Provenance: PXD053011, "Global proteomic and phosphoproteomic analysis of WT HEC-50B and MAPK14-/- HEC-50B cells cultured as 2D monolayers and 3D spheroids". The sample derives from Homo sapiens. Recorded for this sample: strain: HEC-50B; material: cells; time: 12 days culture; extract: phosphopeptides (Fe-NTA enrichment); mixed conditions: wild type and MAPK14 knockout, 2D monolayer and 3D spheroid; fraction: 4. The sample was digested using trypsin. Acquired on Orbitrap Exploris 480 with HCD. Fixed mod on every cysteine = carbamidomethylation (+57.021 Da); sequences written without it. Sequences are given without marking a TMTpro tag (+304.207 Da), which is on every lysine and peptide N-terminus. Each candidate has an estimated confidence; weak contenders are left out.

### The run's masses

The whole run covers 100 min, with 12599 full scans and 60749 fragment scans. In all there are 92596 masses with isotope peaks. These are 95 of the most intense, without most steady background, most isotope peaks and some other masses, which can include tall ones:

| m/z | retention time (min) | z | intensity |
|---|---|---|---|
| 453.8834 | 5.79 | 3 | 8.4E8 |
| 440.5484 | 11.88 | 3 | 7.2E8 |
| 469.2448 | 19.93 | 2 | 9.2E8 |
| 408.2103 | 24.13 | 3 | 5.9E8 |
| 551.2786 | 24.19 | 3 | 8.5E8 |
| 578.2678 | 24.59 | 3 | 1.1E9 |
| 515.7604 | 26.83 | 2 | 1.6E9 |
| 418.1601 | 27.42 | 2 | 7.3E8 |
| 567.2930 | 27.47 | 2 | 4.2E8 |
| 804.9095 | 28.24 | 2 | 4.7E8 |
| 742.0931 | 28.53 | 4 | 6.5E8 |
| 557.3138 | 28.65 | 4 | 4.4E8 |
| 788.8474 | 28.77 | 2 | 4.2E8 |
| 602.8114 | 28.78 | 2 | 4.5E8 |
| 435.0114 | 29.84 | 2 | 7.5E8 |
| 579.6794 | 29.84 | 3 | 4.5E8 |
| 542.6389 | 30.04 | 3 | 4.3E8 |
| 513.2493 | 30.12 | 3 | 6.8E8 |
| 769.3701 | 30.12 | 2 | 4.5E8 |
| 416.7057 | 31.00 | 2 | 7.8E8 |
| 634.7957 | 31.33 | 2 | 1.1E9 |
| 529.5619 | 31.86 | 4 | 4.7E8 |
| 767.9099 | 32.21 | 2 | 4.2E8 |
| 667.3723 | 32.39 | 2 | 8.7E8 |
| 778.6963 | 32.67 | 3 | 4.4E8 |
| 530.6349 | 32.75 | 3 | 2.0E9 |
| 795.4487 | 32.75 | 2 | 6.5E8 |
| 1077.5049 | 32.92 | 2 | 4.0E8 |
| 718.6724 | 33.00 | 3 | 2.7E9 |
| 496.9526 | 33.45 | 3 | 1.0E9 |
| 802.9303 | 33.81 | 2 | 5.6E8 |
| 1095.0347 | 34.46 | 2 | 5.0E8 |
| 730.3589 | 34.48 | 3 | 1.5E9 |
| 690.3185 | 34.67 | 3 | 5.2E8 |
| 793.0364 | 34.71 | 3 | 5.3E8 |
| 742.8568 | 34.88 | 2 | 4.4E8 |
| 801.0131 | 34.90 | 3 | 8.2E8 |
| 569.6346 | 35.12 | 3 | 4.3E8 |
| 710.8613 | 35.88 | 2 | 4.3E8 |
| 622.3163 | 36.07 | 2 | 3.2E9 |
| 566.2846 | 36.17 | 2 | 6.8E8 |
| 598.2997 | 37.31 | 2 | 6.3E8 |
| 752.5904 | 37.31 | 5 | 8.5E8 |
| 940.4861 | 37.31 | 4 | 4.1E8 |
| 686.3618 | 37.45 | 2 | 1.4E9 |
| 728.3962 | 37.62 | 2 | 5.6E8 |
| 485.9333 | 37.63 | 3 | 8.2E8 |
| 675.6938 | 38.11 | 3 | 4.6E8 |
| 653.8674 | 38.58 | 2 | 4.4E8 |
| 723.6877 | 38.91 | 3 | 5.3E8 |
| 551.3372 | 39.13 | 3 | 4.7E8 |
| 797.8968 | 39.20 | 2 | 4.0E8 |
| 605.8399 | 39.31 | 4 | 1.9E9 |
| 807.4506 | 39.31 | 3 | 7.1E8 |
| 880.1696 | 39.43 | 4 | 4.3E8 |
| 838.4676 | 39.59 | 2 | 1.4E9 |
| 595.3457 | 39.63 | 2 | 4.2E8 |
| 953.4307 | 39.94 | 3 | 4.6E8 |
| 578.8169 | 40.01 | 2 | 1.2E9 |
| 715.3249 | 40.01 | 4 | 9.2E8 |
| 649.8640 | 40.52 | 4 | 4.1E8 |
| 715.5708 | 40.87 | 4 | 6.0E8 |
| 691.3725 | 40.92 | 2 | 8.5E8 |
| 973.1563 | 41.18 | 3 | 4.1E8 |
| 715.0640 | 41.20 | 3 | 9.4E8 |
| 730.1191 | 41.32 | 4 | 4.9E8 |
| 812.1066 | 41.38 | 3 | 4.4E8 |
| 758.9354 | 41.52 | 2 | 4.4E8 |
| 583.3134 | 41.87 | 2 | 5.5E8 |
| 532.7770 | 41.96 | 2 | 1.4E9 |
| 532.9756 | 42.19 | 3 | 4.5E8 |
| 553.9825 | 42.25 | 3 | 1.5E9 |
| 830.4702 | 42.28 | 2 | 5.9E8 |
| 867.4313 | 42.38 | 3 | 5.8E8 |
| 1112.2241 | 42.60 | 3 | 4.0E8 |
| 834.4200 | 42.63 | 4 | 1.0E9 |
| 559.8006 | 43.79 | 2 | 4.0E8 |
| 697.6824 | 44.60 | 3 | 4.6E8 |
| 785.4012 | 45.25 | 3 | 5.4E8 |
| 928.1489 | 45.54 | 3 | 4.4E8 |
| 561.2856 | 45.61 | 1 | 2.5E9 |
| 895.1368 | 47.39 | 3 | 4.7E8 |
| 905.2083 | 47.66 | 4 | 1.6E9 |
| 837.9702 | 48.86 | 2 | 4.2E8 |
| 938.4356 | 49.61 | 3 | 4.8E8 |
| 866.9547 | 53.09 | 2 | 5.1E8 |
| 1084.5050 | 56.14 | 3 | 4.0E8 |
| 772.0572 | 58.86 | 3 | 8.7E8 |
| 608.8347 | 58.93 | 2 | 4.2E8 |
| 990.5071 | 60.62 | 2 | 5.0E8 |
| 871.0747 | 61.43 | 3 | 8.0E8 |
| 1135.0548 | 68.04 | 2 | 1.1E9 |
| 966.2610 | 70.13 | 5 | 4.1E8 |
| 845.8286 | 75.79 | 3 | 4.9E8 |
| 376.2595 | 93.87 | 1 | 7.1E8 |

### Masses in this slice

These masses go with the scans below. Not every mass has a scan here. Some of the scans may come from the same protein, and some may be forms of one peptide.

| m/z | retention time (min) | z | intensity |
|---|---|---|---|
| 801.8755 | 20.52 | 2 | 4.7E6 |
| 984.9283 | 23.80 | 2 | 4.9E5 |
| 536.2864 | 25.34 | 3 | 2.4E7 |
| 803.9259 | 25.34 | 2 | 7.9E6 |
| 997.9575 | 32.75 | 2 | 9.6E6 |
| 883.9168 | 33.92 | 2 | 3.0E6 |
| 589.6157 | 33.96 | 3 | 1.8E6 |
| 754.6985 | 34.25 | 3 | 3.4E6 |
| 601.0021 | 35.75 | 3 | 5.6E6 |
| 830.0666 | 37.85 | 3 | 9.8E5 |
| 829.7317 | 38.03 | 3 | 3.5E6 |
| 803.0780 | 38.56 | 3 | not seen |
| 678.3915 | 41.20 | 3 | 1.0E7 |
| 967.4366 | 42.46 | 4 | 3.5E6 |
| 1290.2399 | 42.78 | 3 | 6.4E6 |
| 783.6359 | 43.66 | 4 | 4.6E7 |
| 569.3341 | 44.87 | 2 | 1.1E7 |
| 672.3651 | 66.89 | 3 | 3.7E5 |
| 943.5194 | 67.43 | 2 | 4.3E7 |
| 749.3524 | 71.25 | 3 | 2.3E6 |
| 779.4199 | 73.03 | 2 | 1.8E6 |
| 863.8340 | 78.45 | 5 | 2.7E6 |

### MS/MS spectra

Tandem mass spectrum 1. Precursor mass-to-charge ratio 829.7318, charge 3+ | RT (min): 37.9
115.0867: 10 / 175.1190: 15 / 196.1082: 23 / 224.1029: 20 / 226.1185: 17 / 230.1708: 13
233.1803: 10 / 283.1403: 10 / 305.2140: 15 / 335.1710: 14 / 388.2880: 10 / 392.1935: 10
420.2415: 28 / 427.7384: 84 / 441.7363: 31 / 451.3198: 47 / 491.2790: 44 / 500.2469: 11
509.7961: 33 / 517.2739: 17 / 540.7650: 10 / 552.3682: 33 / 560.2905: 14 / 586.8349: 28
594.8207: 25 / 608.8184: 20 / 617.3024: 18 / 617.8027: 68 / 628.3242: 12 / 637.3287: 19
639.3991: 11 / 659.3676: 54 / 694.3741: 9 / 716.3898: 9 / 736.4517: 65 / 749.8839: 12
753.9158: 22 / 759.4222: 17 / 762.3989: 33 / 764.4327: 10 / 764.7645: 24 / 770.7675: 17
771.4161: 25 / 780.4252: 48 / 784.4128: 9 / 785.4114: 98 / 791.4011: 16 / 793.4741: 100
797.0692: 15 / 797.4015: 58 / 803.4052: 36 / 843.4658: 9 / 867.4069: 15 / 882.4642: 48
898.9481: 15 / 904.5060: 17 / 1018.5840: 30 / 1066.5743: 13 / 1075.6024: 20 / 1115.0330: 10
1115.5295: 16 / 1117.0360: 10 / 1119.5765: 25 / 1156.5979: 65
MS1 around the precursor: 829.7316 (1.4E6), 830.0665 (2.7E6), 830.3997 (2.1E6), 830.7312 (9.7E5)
Peak labels: 451.3198 -> y1; 552.3682 -> y2; 639.3991 -> y3; 736.4517 -> y4; 793.4741 -> y5; 1018.5840 -> y7; 509.7961 -> y7++; 1075.6024 -> y8; 586.8349 -> y9++; 420.2415 -> b1; 491.2790 -> b2; 659.3676 -> b4; 716.3898 -> b5; 904.5060 -> y6-NH3; 753.9158 -> y13-H3PO4++; 785.4114 -> b6-H3PO4; 882.4642 -> b7-H3PO4; 797.0692 -> precursor-H3PO4+++; 226.1185 -> PQ internal; 283.1403 -> GPQ internal; 305.2140 -> tag ion
Sequences that fit:
  DAPAGS[+79.9663]PPAS[+79.9663]PGPQGPSTK, probability 0.99

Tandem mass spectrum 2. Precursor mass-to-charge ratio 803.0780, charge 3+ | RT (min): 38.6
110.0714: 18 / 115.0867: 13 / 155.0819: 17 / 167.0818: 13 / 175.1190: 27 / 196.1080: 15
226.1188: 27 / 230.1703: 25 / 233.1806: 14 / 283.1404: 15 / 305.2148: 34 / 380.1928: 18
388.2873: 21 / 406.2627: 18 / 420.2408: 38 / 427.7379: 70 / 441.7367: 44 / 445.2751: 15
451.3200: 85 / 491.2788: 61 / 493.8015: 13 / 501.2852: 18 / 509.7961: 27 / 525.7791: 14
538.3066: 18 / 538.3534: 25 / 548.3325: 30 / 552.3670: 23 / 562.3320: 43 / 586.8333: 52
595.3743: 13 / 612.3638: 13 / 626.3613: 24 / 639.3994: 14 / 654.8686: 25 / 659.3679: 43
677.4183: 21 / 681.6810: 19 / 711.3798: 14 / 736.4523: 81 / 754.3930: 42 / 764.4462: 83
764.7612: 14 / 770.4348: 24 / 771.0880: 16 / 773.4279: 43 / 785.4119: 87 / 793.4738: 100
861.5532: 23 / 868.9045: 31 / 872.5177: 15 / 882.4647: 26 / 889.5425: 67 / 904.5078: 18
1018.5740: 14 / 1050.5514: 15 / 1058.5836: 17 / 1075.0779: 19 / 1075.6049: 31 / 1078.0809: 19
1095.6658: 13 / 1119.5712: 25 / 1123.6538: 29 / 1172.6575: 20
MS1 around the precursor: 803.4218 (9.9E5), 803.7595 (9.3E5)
Relative to scan 1, this peptide measures about 79.96 Da lighter. The peaks in common include that scan's y1, y2, y3, y4, y5, y7++, y8 and y9++.
Peak labels: 451.3200 -> y1; 552.3670 -> y2; 639.3994 -> y3; 736.4523 -> y4; 793.4738 -> y5; 509.7961 -> y7++; 1075.6049 -> y8; 538.3066 -> y8++; 1172.6575 -> y9; 586.8333 -> y9++; 420.2408 -> b1; 491.2788 -> b2; 659.3679 -> b4; 904.5078 -> y6-NH3; 501.2852 -> y7-NH3++; 1058.5836 -> y8-NH3; 785.4119 -> b6-H3PO4; 882.4647 -> b7-H3PO4; 1050.5514 -> b9-H3PO4; 155.0819 -> PG internal; 226.1188 -> PQ internal; 283.1404 -> GPQ internal; 380.1928 -> PGPQ internal; 305.2148 -> tag ion
Sequences that fit:
  DAPAGS[+79.9663]PPASPGPQGPSTK, probability 0.99

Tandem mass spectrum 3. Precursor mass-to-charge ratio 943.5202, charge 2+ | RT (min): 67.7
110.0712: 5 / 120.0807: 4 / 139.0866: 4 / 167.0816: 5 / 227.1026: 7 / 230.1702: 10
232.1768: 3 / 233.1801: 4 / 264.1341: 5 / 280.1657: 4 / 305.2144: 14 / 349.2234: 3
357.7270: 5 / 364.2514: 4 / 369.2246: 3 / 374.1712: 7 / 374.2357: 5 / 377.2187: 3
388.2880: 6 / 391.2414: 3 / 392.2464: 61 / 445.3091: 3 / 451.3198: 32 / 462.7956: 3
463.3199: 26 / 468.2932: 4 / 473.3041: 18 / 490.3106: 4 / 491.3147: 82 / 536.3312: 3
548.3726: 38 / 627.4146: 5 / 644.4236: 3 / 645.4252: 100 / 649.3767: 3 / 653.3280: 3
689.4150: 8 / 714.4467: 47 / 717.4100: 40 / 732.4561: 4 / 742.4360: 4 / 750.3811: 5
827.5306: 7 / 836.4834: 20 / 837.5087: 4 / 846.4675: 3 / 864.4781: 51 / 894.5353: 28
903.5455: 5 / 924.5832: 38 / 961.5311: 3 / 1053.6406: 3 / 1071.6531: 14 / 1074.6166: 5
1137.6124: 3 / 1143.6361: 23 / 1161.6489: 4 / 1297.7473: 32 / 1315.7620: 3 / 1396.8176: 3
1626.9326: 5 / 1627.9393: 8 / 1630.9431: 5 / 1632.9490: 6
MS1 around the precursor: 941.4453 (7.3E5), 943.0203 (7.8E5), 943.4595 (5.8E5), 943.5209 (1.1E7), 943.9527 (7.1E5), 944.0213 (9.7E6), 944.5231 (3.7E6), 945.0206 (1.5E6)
Peak labels: 451.3198 -> y1; 548.3726 -> y2; 645.4252 -> y3; 392.2464 -> b1; 491.3147 -> b2; 717.4100 -> b4; 864.4781 -> b5; 961.5311 -> b6; 1074.6166 -> b7; 627.4146 -> y3-H2O; 714.4467 -> y4-H3PO4; 827.5306 -> y5-H3PO4; 924.5832 -> y6-H3PO4; 462.7956 -> y6-H3PO4++; 1071.6531 -> y7-H3PO4; 536.3312 -> y7-H3PO4++; 1297.7473 -> y9-H3PO4; 649.3767 -> y9-H3PO4++; 1396.8176 -> y10-H3PO4; 473.3041 -> b2-H2O; 846.4675 -> b5-H2O; 1143.6361 -> b8-H3PO4; 364.2514 -> a1; 463.3199 -> a2; 689.4150 -> a4; 836.4834 -> a5; 894.5353 -> precursor-H3PO4++; 227.1026 -> PE internal; 374.1712 -> PEF internal; 120.0807 -> imm. F; 305.2144 -> tag ion
Sequences that fit:
  SVPEFPLS[+79.9663]PPK, probability 0.99

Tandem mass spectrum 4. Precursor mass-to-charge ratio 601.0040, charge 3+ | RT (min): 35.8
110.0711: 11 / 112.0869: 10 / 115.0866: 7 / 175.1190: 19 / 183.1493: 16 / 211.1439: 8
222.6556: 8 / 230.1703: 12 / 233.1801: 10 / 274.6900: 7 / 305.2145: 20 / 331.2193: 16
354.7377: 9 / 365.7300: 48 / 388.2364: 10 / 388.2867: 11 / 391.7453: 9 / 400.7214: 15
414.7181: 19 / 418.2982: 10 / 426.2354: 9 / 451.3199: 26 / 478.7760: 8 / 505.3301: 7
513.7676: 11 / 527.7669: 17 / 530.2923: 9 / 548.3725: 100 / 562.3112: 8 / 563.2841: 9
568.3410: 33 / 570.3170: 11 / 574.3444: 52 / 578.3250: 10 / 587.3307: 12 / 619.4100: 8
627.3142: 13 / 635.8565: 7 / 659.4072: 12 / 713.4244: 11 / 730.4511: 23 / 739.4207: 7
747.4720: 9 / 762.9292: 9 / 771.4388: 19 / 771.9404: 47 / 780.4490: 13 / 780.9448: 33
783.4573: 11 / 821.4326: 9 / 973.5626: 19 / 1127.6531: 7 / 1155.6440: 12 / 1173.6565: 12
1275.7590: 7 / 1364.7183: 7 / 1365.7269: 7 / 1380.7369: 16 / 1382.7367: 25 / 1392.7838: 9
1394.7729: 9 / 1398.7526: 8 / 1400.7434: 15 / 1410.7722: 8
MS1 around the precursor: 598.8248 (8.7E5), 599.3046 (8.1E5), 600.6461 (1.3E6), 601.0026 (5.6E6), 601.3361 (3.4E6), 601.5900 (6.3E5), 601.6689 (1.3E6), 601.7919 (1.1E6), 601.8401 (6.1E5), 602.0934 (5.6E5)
Peak labels: 451.3199 -> y1; 548.3725 -> y2; 274.6900 -> y2++; 747.4720 -> y4; 973.5626 -> y6; 418.2982 -> b1; 505.3301 -> b2; 331.2193 -> b3++; 414.7181 -> b4++; 527.7669 -> b6++; 563.2841 -> b7++; 627.3142 -> b8++; 659.4072 -> y3-NH3; 730.4511 -> b4-H3PO4; 365.7300 -> b4-H3PO4++; 478.7760 -> b6-H3PO4++; 1155.6440 -> b8-H3PO4; 578.3250 -> b8-H3PO4++; 568.3410 -> precursor-H3PO4+++; 112.0869 -> imm. R-NH3; 305.2145 -> tag ion
Sequences that fit:
  LSRS[+79.9663]PEAQPK, probability 0.99

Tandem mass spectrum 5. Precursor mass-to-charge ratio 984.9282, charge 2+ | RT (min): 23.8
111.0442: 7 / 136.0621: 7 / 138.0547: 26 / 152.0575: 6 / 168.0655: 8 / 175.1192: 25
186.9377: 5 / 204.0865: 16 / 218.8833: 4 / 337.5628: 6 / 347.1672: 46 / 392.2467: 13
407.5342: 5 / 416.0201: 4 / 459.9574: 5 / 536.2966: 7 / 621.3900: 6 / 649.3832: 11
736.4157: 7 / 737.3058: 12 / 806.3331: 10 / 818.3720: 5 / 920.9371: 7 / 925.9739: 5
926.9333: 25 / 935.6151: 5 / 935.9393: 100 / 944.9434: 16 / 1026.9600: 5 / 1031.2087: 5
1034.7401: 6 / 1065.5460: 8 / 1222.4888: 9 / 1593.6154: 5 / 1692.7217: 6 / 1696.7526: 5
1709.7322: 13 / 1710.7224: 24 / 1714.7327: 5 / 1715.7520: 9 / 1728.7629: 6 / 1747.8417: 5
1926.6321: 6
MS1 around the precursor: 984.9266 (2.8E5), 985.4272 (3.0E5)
Peak labels: 175.1192 -> y1; 347.1672 -> y3; 737.3058 -> y7; 392.2467 -> b1; 536.2966 -> b3; 649.3832 -> b4; 736.4157 -> b5; 1065.5460 -> b8; 806.3331 -> y8-H3PO4; 1222.4888 -> y12-H3PO4; 1696.7526 -> b15-H3PO4; 621.3900 -> a4; 935.9393 -> precursor-H3PO4++
Sequences that fit:
  SSGISSQNS[+79.9663]STSDGDR, probability 0.80
  SSGISSQNSS[+79.9663]TSDGDR, probability 0.05

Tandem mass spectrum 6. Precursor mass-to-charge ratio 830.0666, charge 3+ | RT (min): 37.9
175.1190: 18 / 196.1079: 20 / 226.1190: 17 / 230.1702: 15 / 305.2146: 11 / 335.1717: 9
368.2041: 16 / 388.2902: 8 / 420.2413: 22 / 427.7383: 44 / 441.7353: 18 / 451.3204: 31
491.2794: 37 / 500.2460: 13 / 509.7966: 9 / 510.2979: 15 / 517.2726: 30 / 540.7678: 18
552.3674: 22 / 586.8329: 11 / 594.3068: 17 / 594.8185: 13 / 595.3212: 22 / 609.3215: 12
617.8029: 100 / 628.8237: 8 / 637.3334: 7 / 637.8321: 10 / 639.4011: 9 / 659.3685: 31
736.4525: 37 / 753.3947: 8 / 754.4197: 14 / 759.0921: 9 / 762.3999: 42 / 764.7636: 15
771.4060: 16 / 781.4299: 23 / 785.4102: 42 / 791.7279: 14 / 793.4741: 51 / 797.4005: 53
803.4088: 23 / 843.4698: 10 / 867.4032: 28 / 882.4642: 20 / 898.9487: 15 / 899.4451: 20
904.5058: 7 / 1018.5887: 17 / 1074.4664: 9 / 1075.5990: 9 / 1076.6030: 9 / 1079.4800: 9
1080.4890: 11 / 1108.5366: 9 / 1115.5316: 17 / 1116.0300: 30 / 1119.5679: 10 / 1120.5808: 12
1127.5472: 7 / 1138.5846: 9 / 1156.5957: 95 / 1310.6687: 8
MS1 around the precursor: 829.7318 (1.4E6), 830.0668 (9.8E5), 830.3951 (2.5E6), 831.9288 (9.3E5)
Peak labels: 451.3204 -> y1; 552.3674 -> y2; 639.4011 -> y3; 736.4525 -> y4; 793.4741 -> y5; 1018.5887 -> y7; 509.7966 -> y7++; 1075.5990 -> y8; 586.8329 -> y9++; 420.2413 -> b1; 491.2794 -> b2; 659.3685 -> b4; 904.5058 -> y6-NH3; 785.4102 -> b6-H3PO4; 882.4642 -> b7-H3PO4; 226.1190 -> PAG internal; 305.2146 -> tag ion; 510.2979 -> y7++ isotope; 1076.6030 -> y8 isotope
Sequences that fit:
  DAPAGS[+79.9663]PPAS[+79.9663]PGPQGPSTK isolated at M+1, probability 0.99

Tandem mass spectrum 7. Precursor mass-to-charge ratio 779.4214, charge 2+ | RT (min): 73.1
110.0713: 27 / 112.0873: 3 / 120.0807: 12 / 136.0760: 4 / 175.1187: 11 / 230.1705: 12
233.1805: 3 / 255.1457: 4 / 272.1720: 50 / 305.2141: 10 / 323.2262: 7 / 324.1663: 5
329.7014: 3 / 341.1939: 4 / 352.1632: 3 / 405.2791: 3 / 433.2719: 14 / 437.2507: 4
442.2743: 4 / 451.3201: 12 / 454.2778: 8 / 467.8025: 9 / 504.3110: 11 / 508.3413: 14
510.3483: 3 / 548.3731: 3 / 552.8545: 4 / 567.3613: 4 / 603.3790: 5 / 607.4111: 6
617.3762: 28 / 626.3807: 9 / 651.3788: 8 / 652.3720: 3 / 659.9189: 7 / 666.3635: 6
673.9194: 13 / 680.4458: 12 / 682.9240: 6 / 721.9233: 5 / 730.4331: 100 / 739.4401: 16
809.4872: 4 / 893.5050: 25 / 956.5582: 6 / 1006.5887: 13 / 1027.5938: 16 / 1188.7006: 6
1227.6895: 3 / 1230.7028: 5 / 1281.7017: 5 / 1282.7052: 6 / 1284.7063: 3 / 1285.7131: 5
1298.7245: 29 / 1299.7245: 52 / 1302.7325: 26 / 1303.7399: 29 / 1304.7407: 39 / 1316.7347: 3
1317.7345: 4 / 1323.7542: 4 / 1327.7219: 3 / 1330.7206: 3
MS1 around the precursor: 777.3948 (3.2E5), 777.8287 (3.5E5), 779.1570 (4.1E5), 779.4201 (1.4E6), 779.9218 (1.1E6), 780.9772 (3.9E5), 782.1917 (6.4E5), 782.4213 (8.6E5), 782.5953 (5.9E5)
Peak labels: 175.1187 -> y1; 272.1720 -> y2; 433.2719 -> b1; 504.3110 -> b2; 651.3788 -> b3; 893.5050 -> b5; 1006.5887 -> b6; 255.1457 -> y2-NH3; 341.1939 -> y3-H3PO4; 454.2778 -> y4-H3PO4; 567.3613 -> y5-H3PO4; 324.1663 -> y5-H2O++; 680.4458 -> y6-H3PO4; 809.4872 -> y7-H3PO4; 956.5582 -> y8-H3PO4; 1027.5938 -> y9-H3PO4; 1188.7006 -> b8-H3PO4; 405.2791 -> a1; 730.4331 -> precursor-H3PO4++; 112.0873 -> imm. R-NH3; 120.0807 -> imm. F; 305.2141 -> tag ion
Sequences that fit:
  QAFELILS[+79.9663]PR, probability 0.99

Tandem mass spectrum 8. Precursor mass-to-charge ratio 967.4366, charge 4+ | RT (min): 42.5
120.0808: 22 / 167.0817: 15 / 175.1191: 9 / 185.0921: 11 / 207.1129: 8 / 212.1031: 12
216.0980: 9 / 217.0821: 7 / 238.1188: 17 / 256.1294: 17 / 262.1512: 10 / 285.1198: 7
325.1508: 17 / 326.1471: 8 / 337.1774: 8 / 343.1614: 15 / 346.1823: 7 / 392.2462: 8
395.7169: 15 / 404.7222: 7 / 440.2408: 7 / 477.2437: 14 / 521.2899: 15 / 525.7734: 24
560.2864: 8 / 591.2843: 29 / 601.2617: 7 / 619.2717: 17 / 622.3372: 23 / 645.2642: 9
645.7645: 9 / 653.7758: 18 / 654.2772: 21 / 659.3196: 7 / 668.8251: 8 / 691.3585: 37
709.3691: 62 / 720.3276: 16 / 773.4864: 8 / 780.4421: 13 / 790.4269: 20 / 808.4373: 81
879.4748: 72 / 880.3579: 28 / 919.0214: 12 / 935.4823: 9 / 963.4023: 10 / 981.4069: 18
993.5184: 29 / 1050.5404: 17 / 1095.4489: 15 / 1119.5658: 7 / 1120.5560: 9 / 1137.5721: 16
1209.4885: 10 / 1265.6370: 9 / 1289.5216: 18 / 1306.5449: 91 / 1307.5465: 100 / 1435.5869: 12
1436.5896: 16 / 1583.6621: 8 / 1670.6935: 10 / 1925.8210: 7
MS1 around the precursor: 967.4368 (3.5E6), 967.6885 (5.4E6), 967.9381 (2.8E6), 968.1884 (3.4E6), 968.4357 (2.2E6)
Peak labels: 175.1191 -> y1; 262.1512 -> y2; 477.2437 -> y4; 591.2843 -> y5; 720.3276 -> y6; 880.3579 -> y7; 981.4069 -> y8; 1095.4489 -> y9; 1209.4885 -> y10; 1306.5449 -> y11; 653.7758 -> y11++; 1435.5869 -> y12; 392.2462 -> b1; 521.2899 -> b2; 622.3372 -> b3; 709.3691 -> b4; 808.4373 -> b5; 879.4748 -> b6; 993.5184 -> b7; 1050.5404 -> b8; 1137.5721 -> b9; 1265.6370 -> b10; 963.4023 -> y8-H2O; 1289.5216 -> y11-NH3; 645.2642 -> y11-NH3++; 691.3585 -> b4-H2O; 790.4269 -> b5-H2O; 1119.5658 -> b9-H2O; 780.4421 -> a5; 167.0817 -> PS-H2O internal; 185.0921 -> PS internal; 212.1031 -> PN internal; 216.0980 -> SQ internal; 217.0821 -> SE internal; 238.1188 -> PSA-H2O internal; 256.1294 -> PSA internal; 326.1471 -> PNN internal; 343.1614 -> PSAS internal; 619.2717 -> PSASFE internal; 120.0808 -> imm. F; 645.7645 -> y11-NH3++ isotope; 654.2772 -> y11++ isotope; 1307.5465 -> y11 isotope; 1436.5896 -> y12 isotope
Sequences that fit:
  SETSVANGSQSESSVSTPSASFEPNNTCENSQSR, probability 0.99

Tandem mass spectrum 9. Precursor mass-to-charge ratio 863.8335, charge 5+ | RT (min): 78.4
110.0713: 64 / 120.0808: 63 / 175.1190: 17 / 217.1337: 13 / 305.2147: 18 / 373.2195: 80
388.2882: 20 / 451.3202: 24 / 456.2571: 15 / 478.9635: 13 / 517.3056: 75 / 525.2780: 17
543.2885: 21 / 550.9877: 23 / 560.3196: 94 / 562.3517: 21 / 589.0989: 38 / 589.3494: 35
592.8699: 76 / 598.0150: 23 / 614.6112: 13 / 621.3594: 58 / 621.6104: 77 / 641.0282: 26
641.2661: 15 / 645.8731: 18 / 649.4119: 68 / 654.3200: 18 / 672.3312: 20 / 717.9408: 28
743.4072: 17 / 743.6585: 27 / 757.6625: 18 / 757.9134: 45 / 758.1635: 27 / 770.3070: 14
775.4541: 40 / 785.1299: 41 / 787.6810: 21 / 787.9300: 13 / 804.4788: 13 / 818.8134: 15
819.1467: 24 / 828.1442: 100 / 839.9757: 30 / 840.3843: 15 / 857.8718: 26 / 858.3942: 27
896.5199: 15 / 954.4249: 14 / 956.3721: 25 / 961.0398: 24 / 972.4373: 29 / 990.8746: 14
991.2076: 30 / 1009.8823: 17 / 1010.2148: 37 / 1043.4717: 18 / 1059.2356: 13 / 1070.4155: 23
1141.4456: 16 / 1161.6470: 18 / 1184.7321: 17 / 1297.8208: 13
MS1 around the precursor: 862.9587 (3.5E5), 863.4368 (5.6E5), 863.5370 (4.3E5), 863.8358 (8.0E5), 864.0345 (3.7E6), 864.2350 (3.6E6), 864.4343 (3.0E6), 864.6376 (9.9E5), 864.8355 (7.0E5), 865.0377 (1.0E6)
Peak labels: 175.1190 -> y1; 373.2195 -> y3; 641.2661 -> y5; 770.3070 -> y6; 956.3721 -> y8; 1070.4155 -> y9; 1141.4456 -> y10; 1184.7321 -> b8; 592.8699 -> b8++; 1297.8208 -> b9; 649.4119 -> b9++; 717.9408 -> b10++; 478.9635 -> b10+++; 775.4541 -> b11++; 517.3056 -> b11+++; 839.9757 -> b12++; 560.3196 -> b12+++; 896.5199 -> b13++; 598.0150 -> b13+++; 961.0398 -> b14++; 641.0282 -> b14+++; 785.1299 -> b15+++; 828.1442 -> b16+++; 990.8746 -> b20+++; 1009.8823 -> b21+++; 456.2571 -> y4-H3PO4; 543.2885 -> y5-H3PO4; 672.3312 -> y6-H3PO4; 858.3942 -> y8-H3PO4; 972.4373 -> y9-H3PO4; 1043.4717 -> y10-H3PO4; 562.3517 -> EK internal; 804.4788 -> ELEK internal; 110.0713 -> imm. H; 120.0808 -> imm. F; 305.2147 -> tag ion; 991.2076 -> b20+++ isotope; 1010.2148 -> b21+++ isotope
Sequences that fit:
  LLRPSLAELHDELEKEPFEDGFANGEEST[+79.9663]PTR, probability 0.95

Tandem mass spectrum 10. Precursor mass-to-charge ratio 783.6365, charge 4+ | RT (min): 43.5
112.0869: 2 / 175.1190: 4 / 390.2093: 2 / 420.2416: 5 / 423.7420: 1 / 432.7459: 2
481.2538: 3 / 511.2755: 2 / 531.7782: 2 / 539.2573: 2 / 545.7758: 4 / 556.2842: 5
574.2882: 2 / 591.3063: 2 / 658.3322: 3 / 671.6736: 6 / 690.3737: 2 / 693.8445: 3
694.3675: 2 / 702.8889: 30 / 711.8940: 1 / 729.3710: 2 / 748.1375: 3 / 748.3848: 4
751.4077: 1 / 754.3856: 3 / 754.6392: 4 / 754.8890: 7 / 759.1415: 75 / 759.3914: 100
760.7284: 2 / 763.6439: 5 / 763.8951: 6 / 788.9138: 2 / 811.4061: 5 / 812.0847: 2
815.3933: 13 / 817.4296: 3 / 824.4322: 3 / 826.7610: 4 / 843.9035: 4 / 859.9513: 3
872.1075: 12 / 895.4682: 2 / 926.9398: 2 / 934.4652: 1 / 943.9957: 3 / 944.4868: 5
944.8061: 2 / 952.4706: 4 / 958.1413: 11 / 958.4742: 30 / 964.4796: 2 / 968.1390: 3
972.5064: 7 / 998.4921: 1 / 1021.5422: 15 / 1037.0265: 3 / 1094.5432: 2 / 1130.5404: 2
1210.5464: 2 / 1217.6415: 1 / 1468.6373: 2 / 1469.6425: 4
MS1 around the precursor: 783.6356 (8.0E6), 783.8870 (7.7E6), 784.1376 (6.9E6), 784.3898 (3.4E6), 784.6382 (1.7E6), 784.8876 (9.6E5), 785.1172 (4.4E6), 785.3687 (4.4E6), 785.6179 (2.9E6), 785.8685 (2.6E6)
Peak labels: 175.1190 -> y1; 390.2093 -> y3; 420.2416 -> b1; 591.3063 -> b4; 690.3737 -> b5; 423.7420 -> b6++; 481.2538 -> b7++; 545.7758 -> b8++; 574.2882 -> b9++; 658.3322 -> b11++; 693.8445 -> b12++; 729.3710 -> b13++; 815.3933 -> b15++; 843.9035 -> b16++; 671.6736 -> b19+++; 760.7284 -> b22+++; 826.7610 -> b24+++; 556.2842 -> y5-H3PO4; 754.3856 -> y7-H3PO4; 811.4061 -> y8-H3PO4; 1021.5422 -> y10-H3PO4; 511.2755 -> y10-H3PO4++; 702.8889 -> y14-H3PO4++; 788.9138 -> y16-H3PO4++; 824.4322 -> y17-H3PO4++; 859.9513 -> y18-H3PO4++; 895.4682 -> y19-H3PO4++; 943.9957 -> y20-H3PO4++; 972.5064 -> y21-H3PO4++; 1037.0265 -> y22-H3PO4++; 1094.5432 -> y23-H3PO4++; 1130.5404 -> b9-NH3; 998.4921 -> b19-NH3++; 759.1415 -> precursor-H3PO4++++; 112.0869 -> imm. R-NH3; 759.3914 -> precursor-H3PO4++++ isotope
Sequences that fit:
  DGGGVRDEGPAAAGDGLGRPLGPTPS[+79.9663]QSR, probability 0.65
  DGGGVRDEGPAAAGDGLGRPLGPT[+79.9663]PSQSR, probability 0.25
  DGGGVRDEGPAAAGDGLGRPLGPTPSQS[+79.9663]R, probability 0.10

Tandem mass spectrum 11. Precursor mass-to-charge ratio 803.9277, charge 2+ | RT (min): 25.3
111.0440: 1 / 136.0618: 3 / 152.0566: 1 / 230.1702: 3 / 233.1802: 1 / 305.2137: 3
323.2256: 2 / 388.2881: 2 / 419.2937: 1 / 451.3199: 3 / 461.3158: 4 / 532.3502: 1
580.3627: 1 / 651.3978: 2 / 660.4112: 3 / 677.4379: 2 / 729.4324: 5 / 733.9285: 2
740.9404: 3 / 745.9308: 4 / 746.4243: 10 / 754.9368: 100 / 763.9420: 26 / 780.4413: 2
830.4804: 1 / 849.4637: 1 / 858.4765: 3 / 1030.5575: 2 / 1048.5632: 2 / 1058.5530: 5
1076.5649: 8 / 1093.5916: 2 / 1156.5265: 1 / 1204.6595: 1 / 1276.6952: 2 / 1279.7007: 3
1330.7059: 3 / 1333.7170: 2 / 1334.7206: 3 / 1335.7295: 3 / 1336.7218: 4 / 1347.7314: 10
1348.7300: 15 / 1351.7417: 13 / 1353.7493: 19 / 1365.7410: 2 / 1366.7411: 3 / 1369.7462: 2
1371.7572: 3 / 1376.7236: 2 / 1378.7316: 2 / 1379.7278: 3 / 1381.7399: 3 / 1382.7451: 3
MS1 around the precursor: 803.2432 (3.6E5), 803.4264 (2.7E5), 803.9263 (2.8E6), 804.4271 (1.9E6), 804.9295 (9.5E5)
Peak labels: 451.3199 -> y1; 580.3627 -> y2; 651.3978 -> y3; 780.4413 -> y4; 461.3158 -> b1; 532.3502 -> b2; 660.4112 -> b3; 1156.5265 -> b7; 849.4637 -> y5-H3PO4; 1048.5632 -> y7-H3PO4; 729.4324 -> b4-H3PO4; 858.4765 -> b5-H3PO4; 1058.5530 -> b7-H3PO4; 754.9368 -> precursor-H3PO4++; 305.2137 -> tag ion
Sequences that fit:
  RAQS[+79.9663]EAEK, probability 0.99

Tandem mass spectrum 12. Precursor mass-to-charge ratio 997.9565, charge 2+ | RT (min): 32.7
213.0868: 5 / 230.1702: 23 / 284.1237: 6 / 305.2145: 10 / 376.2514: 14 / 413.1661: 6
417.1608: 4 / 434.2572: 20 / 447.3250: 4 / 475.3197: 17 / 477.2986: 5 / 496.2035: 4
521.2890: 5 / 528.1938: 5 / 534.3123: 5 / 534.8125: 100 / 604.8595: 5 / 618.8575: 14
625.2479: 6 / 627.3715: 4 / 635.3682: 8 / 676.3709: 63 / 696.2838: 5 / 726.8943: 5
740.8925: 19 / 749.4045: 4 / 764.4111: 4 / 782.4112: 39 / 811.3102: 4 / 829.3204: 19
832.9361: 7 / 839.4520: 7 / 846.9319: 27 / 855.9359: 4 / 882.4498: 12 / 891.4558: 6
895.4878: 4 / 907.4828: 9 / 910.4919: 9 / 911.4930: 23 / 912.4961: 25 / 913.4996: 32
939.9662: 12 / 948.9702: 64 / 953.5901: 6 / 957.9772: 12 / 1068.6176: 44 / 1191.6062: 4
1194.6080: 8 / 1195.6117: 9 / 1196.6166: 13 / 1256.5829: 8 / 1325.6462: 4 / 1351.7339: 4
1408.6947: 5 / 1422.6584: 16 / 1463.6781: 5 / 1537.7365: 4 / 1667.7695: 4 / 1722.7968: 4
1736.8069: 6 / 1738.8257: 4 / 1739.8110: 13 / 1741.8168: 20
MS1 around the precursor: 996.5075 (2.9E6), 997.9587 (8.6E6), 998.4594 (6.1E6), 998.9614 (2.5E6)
Peak labels: 434.2572 -> b1; 521.2890 -> b2; 953.5901 -> b3; 1068.6176 -> b4; 618.8575 -> b6++; 1351.7339 -> b7; 676.3709 -> b7++; 740.8925 -> b8++; 417.1608 -> y4-H3PO4; 829.3204 -> y8-H3PO4; 1463.6781 -> y11-H3PO4; 782.4112 -> b9-H3PO4++; 846.9319 -> b10-H3PO4++; 882.4498 -> b11-H3PO4++; 948.9702 -> precursor-H3PO4++; 284.1237 -> DPA internal; 413.1661 -> PADE internal; 635.3682 -> SKD internal; 305.2145 -> tag ion
Sequences that fit:
  ESKDPADET[+79.9663]EAD, probability 0.99

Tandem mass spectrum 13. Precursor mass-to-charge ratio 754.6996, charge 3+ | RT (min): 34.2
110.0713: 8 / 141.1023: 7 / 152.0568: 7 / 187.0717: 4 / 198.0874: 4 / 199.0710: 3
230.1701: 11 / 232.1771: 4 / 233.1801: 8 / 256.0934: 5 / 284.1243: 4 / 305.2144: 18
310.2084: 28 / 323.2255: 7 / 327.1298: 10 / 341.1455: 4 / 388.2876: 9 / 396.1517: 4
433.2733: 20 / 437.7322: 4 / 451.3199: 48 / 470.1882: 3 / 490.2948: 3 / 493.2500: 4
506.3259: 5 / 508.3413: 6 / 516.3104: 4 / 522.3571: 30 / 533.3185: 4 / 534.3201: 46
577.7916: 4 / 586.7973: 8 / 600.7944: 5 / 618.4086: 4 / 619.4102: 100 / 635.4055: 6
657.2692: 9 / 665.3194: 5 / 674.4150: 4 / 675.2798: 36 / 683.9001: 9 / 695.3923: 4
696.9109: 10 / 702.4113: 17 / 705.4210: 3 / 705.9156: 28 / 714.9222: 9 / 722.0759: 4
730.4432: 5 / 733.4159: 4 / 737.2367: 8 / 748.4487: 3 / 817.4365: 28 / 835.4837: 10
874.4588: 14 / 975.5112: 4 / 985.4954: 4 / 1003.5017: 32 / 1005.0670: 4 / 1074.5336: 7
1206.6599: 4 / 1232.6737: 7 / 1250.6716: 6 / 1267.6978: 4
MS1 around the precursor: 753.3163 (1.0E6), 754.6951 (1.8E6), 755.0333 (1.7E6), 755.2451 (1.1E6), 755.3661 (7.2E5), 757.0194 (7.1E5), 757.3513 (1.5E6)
Peak labels: 451.3199 -> y1; 522.3571 -> y2; 619.4102 -> y3; 310.2084 -> y3++; 748.4487 -> y4; 835.4837 -> y5; 433.2733 -> b1; 534.3201 -> b2; 702.4113 -> b4; 817.4365 -> b5; 874.4588 -> b6; 1003.5017 -> b7; 1074.5336 -> b8; 730.4432 -> y4-H2O; 516.3104 -> b2-H2O; 985.4954 -> b7-H2O; 506.3259 -> a2; 674.4150 -> a4; 975.5112 -> a7; 187.0717 -> AD internal; 284.1243 -> PAD internal; 341.1455 -> PADG internal; 470.1882 -> PADGE internal; 305.2144 -> tag ion
Sequences that fit:
  QTPADGEAS[+79.9663]GESEPAK, probability 0.99

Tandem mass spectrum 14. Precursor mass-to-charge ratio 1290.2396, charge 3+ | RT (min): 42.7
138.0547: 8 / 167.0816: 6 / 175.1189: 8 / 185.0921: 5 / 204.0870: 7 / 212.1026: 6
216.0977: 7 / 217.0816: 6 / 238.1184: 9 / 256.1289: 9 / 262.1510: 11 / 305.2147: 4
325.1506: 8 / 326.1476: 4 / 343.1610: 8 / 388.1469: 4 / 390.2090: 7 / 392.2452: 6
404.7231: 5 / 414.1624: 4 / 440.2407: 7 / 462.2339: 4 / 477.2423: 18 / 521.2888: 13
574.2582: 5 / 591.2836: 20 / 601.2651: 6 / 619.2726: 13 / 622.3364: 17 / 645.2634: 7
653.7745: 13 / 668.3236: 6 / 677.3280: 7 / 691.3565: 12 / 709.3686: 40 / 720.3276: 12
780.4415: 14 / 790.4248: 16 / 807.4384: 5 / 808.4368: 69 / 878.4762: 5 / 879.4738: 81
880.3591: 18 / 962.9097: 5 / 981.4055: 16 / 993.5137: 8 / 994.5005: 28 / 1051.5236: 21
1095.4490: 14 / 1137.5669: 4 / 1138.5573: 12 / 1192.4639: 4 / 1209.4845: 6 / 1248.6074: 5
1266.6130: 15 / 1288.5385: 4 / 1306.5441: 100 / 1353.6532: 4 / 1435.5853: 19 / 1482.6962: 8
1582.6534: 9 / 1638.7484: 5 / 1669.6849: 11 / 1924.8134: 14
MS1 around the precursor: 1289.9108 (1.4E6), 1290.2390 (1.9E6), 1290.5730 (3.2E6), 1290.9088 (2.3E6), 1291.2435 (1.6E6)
Peak labels: 175.1189 -> y1; 262.1510 -> y2; 390.2090 -> y3; 477.2423 -> y4; 591.2836 -> y5; 720.3276 -> y6; 880.3591 -> y7; 981.4055 -> y8; 1095.4490 -> y9; 1209.4845 -> y10; 1306.5441 -> y11; 653.7745 -> y11++; 1435.5853 -> y12; 1582.6534 -> y13; 1669.6849 -> y14; 1924.8134 -> y17; 962.9097 -> y17++; 392.2452 -> b1; 521.2888 -> b2; 622.3364 -> b3; 709.3686 -> b4; 808.4368 -> b5; 879.4738 -> b6; 994.5005 -> b7; 1051.5236 -> b8; 1138.5573 -> b9; 1266.6130 -> b10; 1353.6532 -> b11; 1482.6962 -> b12; 574.2582 -> y5-NH3; 1192.4639 -> y10-NH3; 1288.5385 -> y11-H2O; 645.2634 -> y11-NH3++; 691.3565 -> b4-H2O; 790.4248 -> b5-H2O; 1248.6074 -> b10-H2O; 1638.7484 -> b14-H2O; 780.4415 -> a5; 167.0816 -> PS-H2O internal; 185.0921 -> PS internal; 212.1026 -> PN internal; 216.0977 -> SQ internal; 217.0816 -> SE internal; 238.1184 -> PSA-H2O internal; 256.1289 -> PSA internal; 326.1476 -> PNN internal; 343.1610 -> VAN[+0.9840]G internal; 388.1469 -> N[+0.9840]GSQ internal; 619.2726 -> PSASFE internal; 305.2147 -> tag ion
Sequences that fit:
  SETSVAN[+0.9840]GSQSESSVSTPSASFEPNNTCENSQSR isolated at M+1, probability 0.90

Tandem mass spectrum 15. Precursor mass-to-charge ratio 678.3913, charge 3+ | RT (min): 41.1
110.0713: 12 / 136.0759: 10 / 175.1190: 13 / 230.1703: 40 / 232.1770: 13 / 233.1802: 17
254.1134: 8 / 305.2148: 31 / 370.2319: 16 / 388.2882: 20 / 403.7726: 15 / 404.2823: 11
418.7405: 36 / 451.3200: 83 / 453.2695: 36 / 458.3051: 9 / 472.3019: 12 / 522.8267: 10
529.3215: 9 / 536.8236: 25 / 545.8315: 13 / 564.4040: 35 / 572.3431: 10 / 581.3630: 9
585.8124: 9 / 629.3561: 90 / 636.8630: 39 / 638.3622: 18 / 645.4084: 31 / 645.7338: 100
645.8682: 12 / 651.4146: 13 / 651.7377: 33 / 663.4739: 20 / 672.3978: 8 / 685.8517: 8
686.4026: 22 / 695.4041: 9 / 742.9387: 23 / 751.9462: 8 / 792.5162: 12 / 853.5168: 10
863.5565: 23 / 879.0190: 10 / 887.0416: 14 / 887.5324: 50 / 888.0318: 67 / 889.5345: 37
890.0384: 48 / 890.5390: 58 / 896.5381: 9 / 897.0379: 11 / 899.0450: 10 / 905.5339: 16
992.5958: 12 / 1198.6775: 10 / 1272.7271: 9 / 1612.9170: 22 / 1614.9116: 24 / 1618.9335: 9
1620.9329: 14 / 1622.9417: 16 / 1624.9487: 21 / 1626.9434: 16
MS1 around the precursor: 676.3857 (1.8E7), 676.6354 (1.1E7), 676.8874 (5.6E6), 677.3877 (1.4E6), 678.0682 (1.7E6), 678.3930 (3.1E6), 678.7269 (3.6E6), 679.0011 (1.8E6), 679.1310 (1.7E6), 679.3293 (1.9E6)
Peak labels: 451.3200 -> y1; 564.4040 -> y2; 663.4739 -> y3; 792.5162 -> y4; 863.5565 -> y5; 992.5958 -> y6; 585.8124 -> b4++; 685.8517 -> b6++; 1198.6775 -> y8-H3PO4; 403.7726 -> b2-H3PO4++; 472.3019 -> b3-H3PO4++; 536.8236 -> b4-H3PO4++; 572.3431 -> b5-H3PO4++; 1272.7271 -> b6-H3PO4; 636.8630 -> b6-H3PO4++; 686.4026 -> b7-H3PO4++; 742.9387 -> b8-H3PO4++; 645.7338 -> precursor-H3PO4+++; 110.0713 -> imm. H; 305.2148 -> tag ion
Sequences that fit:
  KS[+79.9663]HEAEVLK, probability 0.99

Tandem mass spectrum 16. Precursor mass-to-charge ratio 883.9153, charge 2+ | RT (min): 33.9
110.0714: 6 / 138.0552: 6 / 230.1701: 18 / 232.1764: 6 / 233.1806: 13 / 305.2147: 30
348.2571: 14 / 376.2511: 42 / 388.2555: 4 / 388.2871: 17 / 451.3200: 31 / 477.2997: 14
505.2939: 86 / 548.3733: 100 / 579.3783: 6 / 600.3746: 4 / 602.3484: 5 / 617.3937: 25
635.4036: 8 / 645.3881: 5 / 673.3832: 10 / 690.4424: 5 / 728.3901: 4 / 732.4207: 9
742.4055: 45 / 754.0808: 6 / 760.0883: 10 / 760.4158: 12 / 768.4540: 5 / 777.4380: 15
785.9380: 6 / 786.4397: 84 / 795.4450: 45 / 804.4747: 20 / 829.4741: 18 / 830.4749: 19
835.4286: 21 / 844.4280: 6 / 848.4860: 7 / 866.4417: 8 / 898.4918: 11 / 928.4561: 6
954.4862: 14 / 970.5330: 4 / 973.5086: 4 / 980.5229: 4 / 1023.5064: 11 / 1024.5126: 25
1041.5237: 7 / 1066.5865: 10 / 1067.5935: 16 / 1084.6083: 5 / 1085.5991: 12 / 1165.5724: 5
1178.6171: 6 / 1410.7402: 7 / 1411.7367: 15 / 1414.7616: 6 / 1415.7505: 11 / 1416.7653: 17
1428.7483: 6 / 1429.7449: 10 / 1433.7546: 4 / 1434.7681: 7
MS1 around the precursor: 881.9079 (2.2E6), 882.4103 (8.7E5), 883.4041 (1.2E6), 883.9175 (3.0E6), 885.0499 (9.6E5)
Peak labels: 451.3200 -> y1; 548.3733 -> y2; 376.2511 -> b1; 505.2939 -> b2; 602.3484 -> b3; 673.3832 -> b4; 617.3937 -> y3-H3PO4; 732.4207 -> y4-H3PO4; 829.4741 -> y5-H3PO4; 742.4055 -> b5-H3PO4; 954.4862 -> b7-H3PO4; 348.2571 -> a1; 477.2997 -> a2; 645.3881 -> a4; 305.2147 -> tag ion; 830.4749 -> y5-H3PO4 isotope
Sequences that fit:
  AEPAS[+79.9663]PDS[+79.9663]PK, probability 0.99

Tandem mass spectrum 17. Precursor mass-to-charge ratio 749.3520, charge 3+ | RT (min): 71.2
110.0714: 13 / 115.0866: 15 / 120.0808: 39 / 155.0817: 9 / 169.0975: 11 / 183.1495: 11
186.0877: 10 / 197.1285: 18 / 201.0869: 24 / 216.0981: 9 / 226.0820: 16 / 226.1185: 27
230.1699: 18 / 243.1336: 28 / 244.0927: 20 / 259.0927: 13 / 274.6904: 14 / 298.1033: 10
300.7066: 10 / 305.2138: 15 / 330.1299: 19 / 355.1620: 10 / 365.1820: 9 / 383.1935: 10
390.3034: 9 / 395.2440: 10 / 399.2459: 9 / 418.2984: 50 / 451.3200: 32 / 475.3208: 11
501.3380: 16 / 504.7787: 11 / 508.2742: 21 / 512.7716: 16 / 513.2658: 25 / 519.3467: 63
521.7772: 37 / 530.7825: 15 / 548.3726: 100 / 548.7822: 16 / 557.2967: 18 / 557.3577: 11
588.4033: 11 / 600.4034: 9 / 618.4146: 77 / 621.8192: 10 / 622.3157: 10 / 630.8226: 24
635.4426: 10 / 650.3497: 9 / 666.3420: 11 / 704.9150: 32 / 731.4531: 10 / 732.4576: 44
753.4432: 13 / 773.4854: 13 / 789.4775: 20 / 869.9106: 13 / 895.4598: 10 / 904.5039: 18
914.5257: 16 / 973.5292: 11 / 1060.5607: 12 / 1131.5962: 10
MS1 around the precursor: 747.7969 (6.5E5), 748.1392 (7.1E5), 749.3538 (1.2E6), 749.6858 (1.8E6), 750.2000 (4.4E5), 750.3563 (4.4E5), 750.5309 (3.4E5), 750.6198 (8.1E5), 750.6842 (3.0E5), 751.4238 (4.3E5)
Peak labels: 418.2984 -> b1; 519.3467 -> b2; 618.4146 -> b3; 732.4576 -> b4; 789.4775 -> b5; 904.5039 -> b6; 243.1336 -> y2-H2O; 501.3380 -> b2-H2O; 600.4034 -> b3-H2O; 973.5292 -> b7-H3PO4; 1060.5607 -> b8-H3PO4; 1131.5962 -> b9-H3PO4; 390.3034 -> a1; 330.1299 -> EAE internal; 305.2138 -> tag ion
Sequences that fit:
  ITVNGDS[+79.9663]SAEAEELANEI, probability 0.75
  ITVNGDSS[+79.9663]AEAEELANEI, probability 0.25

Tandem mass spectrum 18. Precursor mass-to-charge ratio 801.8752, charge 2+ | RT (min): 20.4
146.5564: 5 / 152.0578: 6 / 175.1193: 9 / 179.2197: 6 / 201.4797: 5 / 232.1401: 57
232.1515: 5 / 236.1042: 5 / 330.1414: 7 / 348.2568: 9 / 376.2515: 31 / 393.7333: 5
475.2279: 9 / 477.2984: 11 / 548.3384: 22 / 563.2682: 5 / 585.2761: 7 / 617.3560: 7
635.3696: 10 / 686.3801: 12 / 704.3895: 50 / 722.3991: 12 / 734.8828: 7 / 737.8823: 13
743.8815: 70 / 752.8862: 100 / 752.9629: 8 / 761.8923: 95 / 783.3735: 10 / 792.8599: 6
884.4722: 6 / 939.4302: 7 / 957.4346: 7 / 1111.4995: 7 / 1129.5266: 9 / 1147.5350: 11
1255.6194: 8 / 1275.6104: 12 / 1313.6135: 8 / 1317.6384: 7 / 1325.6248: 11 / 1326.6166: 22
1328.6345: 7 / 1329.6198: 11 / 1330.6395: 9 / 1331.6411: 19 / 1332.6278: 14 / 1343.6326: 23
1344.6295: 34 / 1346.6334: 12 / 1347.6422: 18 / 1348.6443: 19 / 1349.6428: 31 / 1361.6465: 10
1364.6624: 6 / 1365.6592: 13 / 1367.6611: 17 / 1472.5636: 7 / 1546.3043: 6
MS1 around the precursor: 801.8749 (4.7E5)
Peak labels: 175.1193 -> y1; 232.1401 -> y2; 475.2279 -> y4; 376.2515 -> b1; 477.2984 -> b2; 548.3384 -> b3; 635.3696 -> b4; 722.3991 -> b5; 330.1414 -> y3-NH3; 585.2761 -> y5-H2O; 783.3735 -> y7-H3PO4; 957.4346 -> y9-H3PO4; 1129.5266 -> y11-H3PO4; 617.3560 -> b4-H2O; 704.3895 -> b5-H2O; 1111.4995 -> b8-NH3; 1330.6395 -> b11-H3PO4; 348.2568 -> a1; 752.8862 -> precursor-H3PO4++; 792.8599 -> precursor-H2O++
Sequences that fit:
  ATASSPT[+79.9663]QQDGR, probability 0.70
  ATASS[+79.9663]PTQQDGR, probability 0.30

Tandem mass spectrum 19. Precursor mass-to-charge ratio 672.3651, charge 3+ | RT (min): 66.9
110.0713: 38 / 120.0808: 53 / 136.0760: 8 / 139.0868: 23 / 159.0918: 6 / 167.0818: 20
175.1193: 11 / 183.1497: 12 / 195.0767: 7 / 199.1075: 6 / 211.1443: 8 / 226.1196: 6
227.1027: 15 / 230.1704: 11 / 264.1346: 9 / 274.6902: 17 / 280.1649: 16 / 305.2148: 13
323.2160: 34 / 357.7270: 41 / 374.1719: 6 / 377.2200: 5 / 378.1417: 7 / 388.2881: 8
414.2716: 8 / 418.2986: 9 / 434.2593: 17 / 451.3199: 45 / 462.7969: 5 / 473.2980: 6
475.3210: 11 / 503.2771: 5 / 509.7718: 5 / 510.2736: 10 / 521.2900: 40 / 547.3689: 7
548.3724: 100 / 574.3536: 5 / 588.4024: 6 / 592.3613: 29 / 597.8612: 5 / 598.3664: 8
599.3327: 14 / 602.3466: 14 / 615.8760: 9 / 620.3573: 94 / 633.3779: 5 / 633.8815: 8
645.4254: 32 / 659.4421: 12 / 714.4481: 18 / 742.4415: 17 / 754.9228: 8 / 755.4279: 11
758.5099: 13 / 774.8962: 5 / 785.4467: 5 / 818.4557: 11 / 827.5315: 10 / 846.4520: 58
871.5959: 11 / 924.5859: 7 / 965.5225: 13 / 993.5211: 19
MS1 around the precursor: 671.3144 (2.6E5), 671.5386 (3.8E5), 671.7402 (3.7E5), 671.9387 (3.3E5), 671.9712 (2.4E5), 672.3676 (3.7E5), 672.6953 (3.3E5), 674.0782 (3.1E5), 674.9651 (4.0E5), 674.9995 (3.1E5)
Compared with scan 3, the neutral mass is about 129.05 Da heavier. The peaks in common include scan 3's y1, y2 and y3. Shifted by that mass: that scan's b1 to 521.2900 (b2 here), b2 to 620.3573 (b3 here), b4 to 846.4520 (b5 here), b5 to 993.5211 (b6 here).
Peak labels: 451.3199 -> y1; 548.3724 -> y2; 274.6902 -> y2++; 645.4254 -> y3; 323.2160 -> y3++; 434.2593 -> b1; 521.2900 -> b2; 620.3573 -> b3; 846.4520 -> b5; 993.5211 -> b6; 714.4481 -> y4-H3PO4; 357.7270 -> y4-H3PO4++; 827.5315 -> y5-H3PO4; 414.2716 -> y5-H3PO4++; 924.5859 -> y6-H3PO4; 462.7969 -> y6-H3PO4++; 503.2771 -> b2-H2O; 602.3466 -> b3-H2O; 592.3613 -> a3; 818.4557 -> a5; 965.5225 -> a6; 183.1497 -> PL-CO internal; 199.1075 -> PE-CO internal; 211.1443 -> PL internal; 227.1027 -> PE internal; 374.1719 -> PEF internal; 378.1417 -> PLS[+79.9663] internal; 120.0808 -> imm. F; 305.2148 -> tag ion
Sequences that fit:
  ESVPEFPLS[+79.9663]PPK, probability 0.99

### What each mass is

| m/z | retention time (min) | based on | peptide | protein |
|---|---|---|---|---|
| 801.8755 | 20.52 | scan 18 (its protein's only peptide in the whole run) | ATASSPT[+79.9663]QQDGR (site uncertain) | CEP250 (rests on one peptide) |
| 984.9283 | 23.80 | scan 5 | SSGISSQNS[+79.9663]STSDGDR (site uncertain) | CDKN2AIP |
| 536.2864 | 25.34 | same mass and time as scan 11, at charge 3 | RAQS[+79.9663]EAEK | MSN |
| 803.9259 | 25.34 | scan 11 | RAQS[+79.9663]EAEK | MSN |
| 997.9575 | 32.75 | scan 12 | ESKDPADET[+79.9663]EAD | STMN1 |
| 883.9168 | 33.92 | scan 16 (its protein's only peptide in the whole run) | AEPAS[+79.9663]PDS[+79.9663]PK | ESRRA (rests on one peptide) |
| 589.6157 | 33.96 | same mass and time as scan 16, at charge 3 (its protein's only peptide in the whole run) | AEPAS[+79.9663]PDS[+79.9663]PK | ESRRA (rests on one peptide) |
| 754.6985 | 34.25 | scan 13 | QTPADGEAS[+79.9663]GESEPAK | SLC12A2 |
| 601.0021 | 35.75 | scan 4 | LSRS[+79.9663]PEAQPK | ADAR |
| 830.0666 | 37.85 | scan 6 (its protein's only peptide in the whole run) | DAPAGS[+79.9663]PPAS[+79.9663]PGPQGPSTK isolated at M+1 | RGL3 (rests on one peptide) |
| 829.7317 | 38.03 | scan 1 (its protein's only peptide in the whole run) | DAPAGS[+79.9663]PPAS[+79.9663]PGPQGPSTK | RGL3 (rests on one peptide) |
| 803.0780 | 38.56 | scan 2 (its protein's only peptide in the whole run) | DAPAGS[+79.9663]PPASPGPQGPSTK | RGL3 (rests on one peptide) |
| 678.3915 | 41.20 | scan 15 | KS[+79.9663]HEAEVLK | STMN1 |
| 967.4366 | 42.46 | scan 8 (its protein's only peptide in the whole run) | SETSVANGSQSESSVSTPSASFEPNNTCENSQSR | UBXN4 (rests on one peptide) |
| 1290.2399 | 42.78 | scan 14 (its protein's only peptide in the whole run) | SETSVAN[+0.9840]GSQSESSVSTPSASFEPNNTCENSQSR isolated at M+1 | UBXN4 (rests on one peptide) |
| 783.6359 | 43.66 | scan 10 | DGGGVRDEGPAAAGDGLGRPLGPTPS[+79.9663]QSR (site uncertain) | SLC12A2 |
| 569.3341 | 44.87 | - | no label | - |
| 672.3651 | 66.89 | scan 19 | ESVPEFPLS[+79.9663]PPK | STMN1 |
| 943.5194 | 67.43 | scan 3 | SVPEFPLS[+79.9663]PPK | STMN1 |
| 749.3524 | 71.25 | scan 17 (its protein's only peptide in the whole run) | ITVNGDS[+79.9663]SAEAEELANEI (site uncertain) | NAA15 (rests on one peptide) |
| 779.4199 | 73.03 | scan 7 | QAFELILS[+79.9663]PR | STMN1 |
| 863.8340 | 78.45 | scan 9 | LLRPSLAELHDELEKEPFEDGFANGEEST[+79.9663]PTR | SLC12A2 |

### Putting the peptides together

- Scans 3, 7, 12, 15 and 19: 5 peptides of Stathmin (STMN1, P16949). These scans cover residues 18-27, 30-41, 62-70 and 138-149 of its 149 residues.
- Scans 9, 10 and 13: 3 peptides of Solute carrier family 12 member 2 (SLC12A2, P55011). These scans cover residues 52-80, 115-130 and 238-269 of its 1212 residues.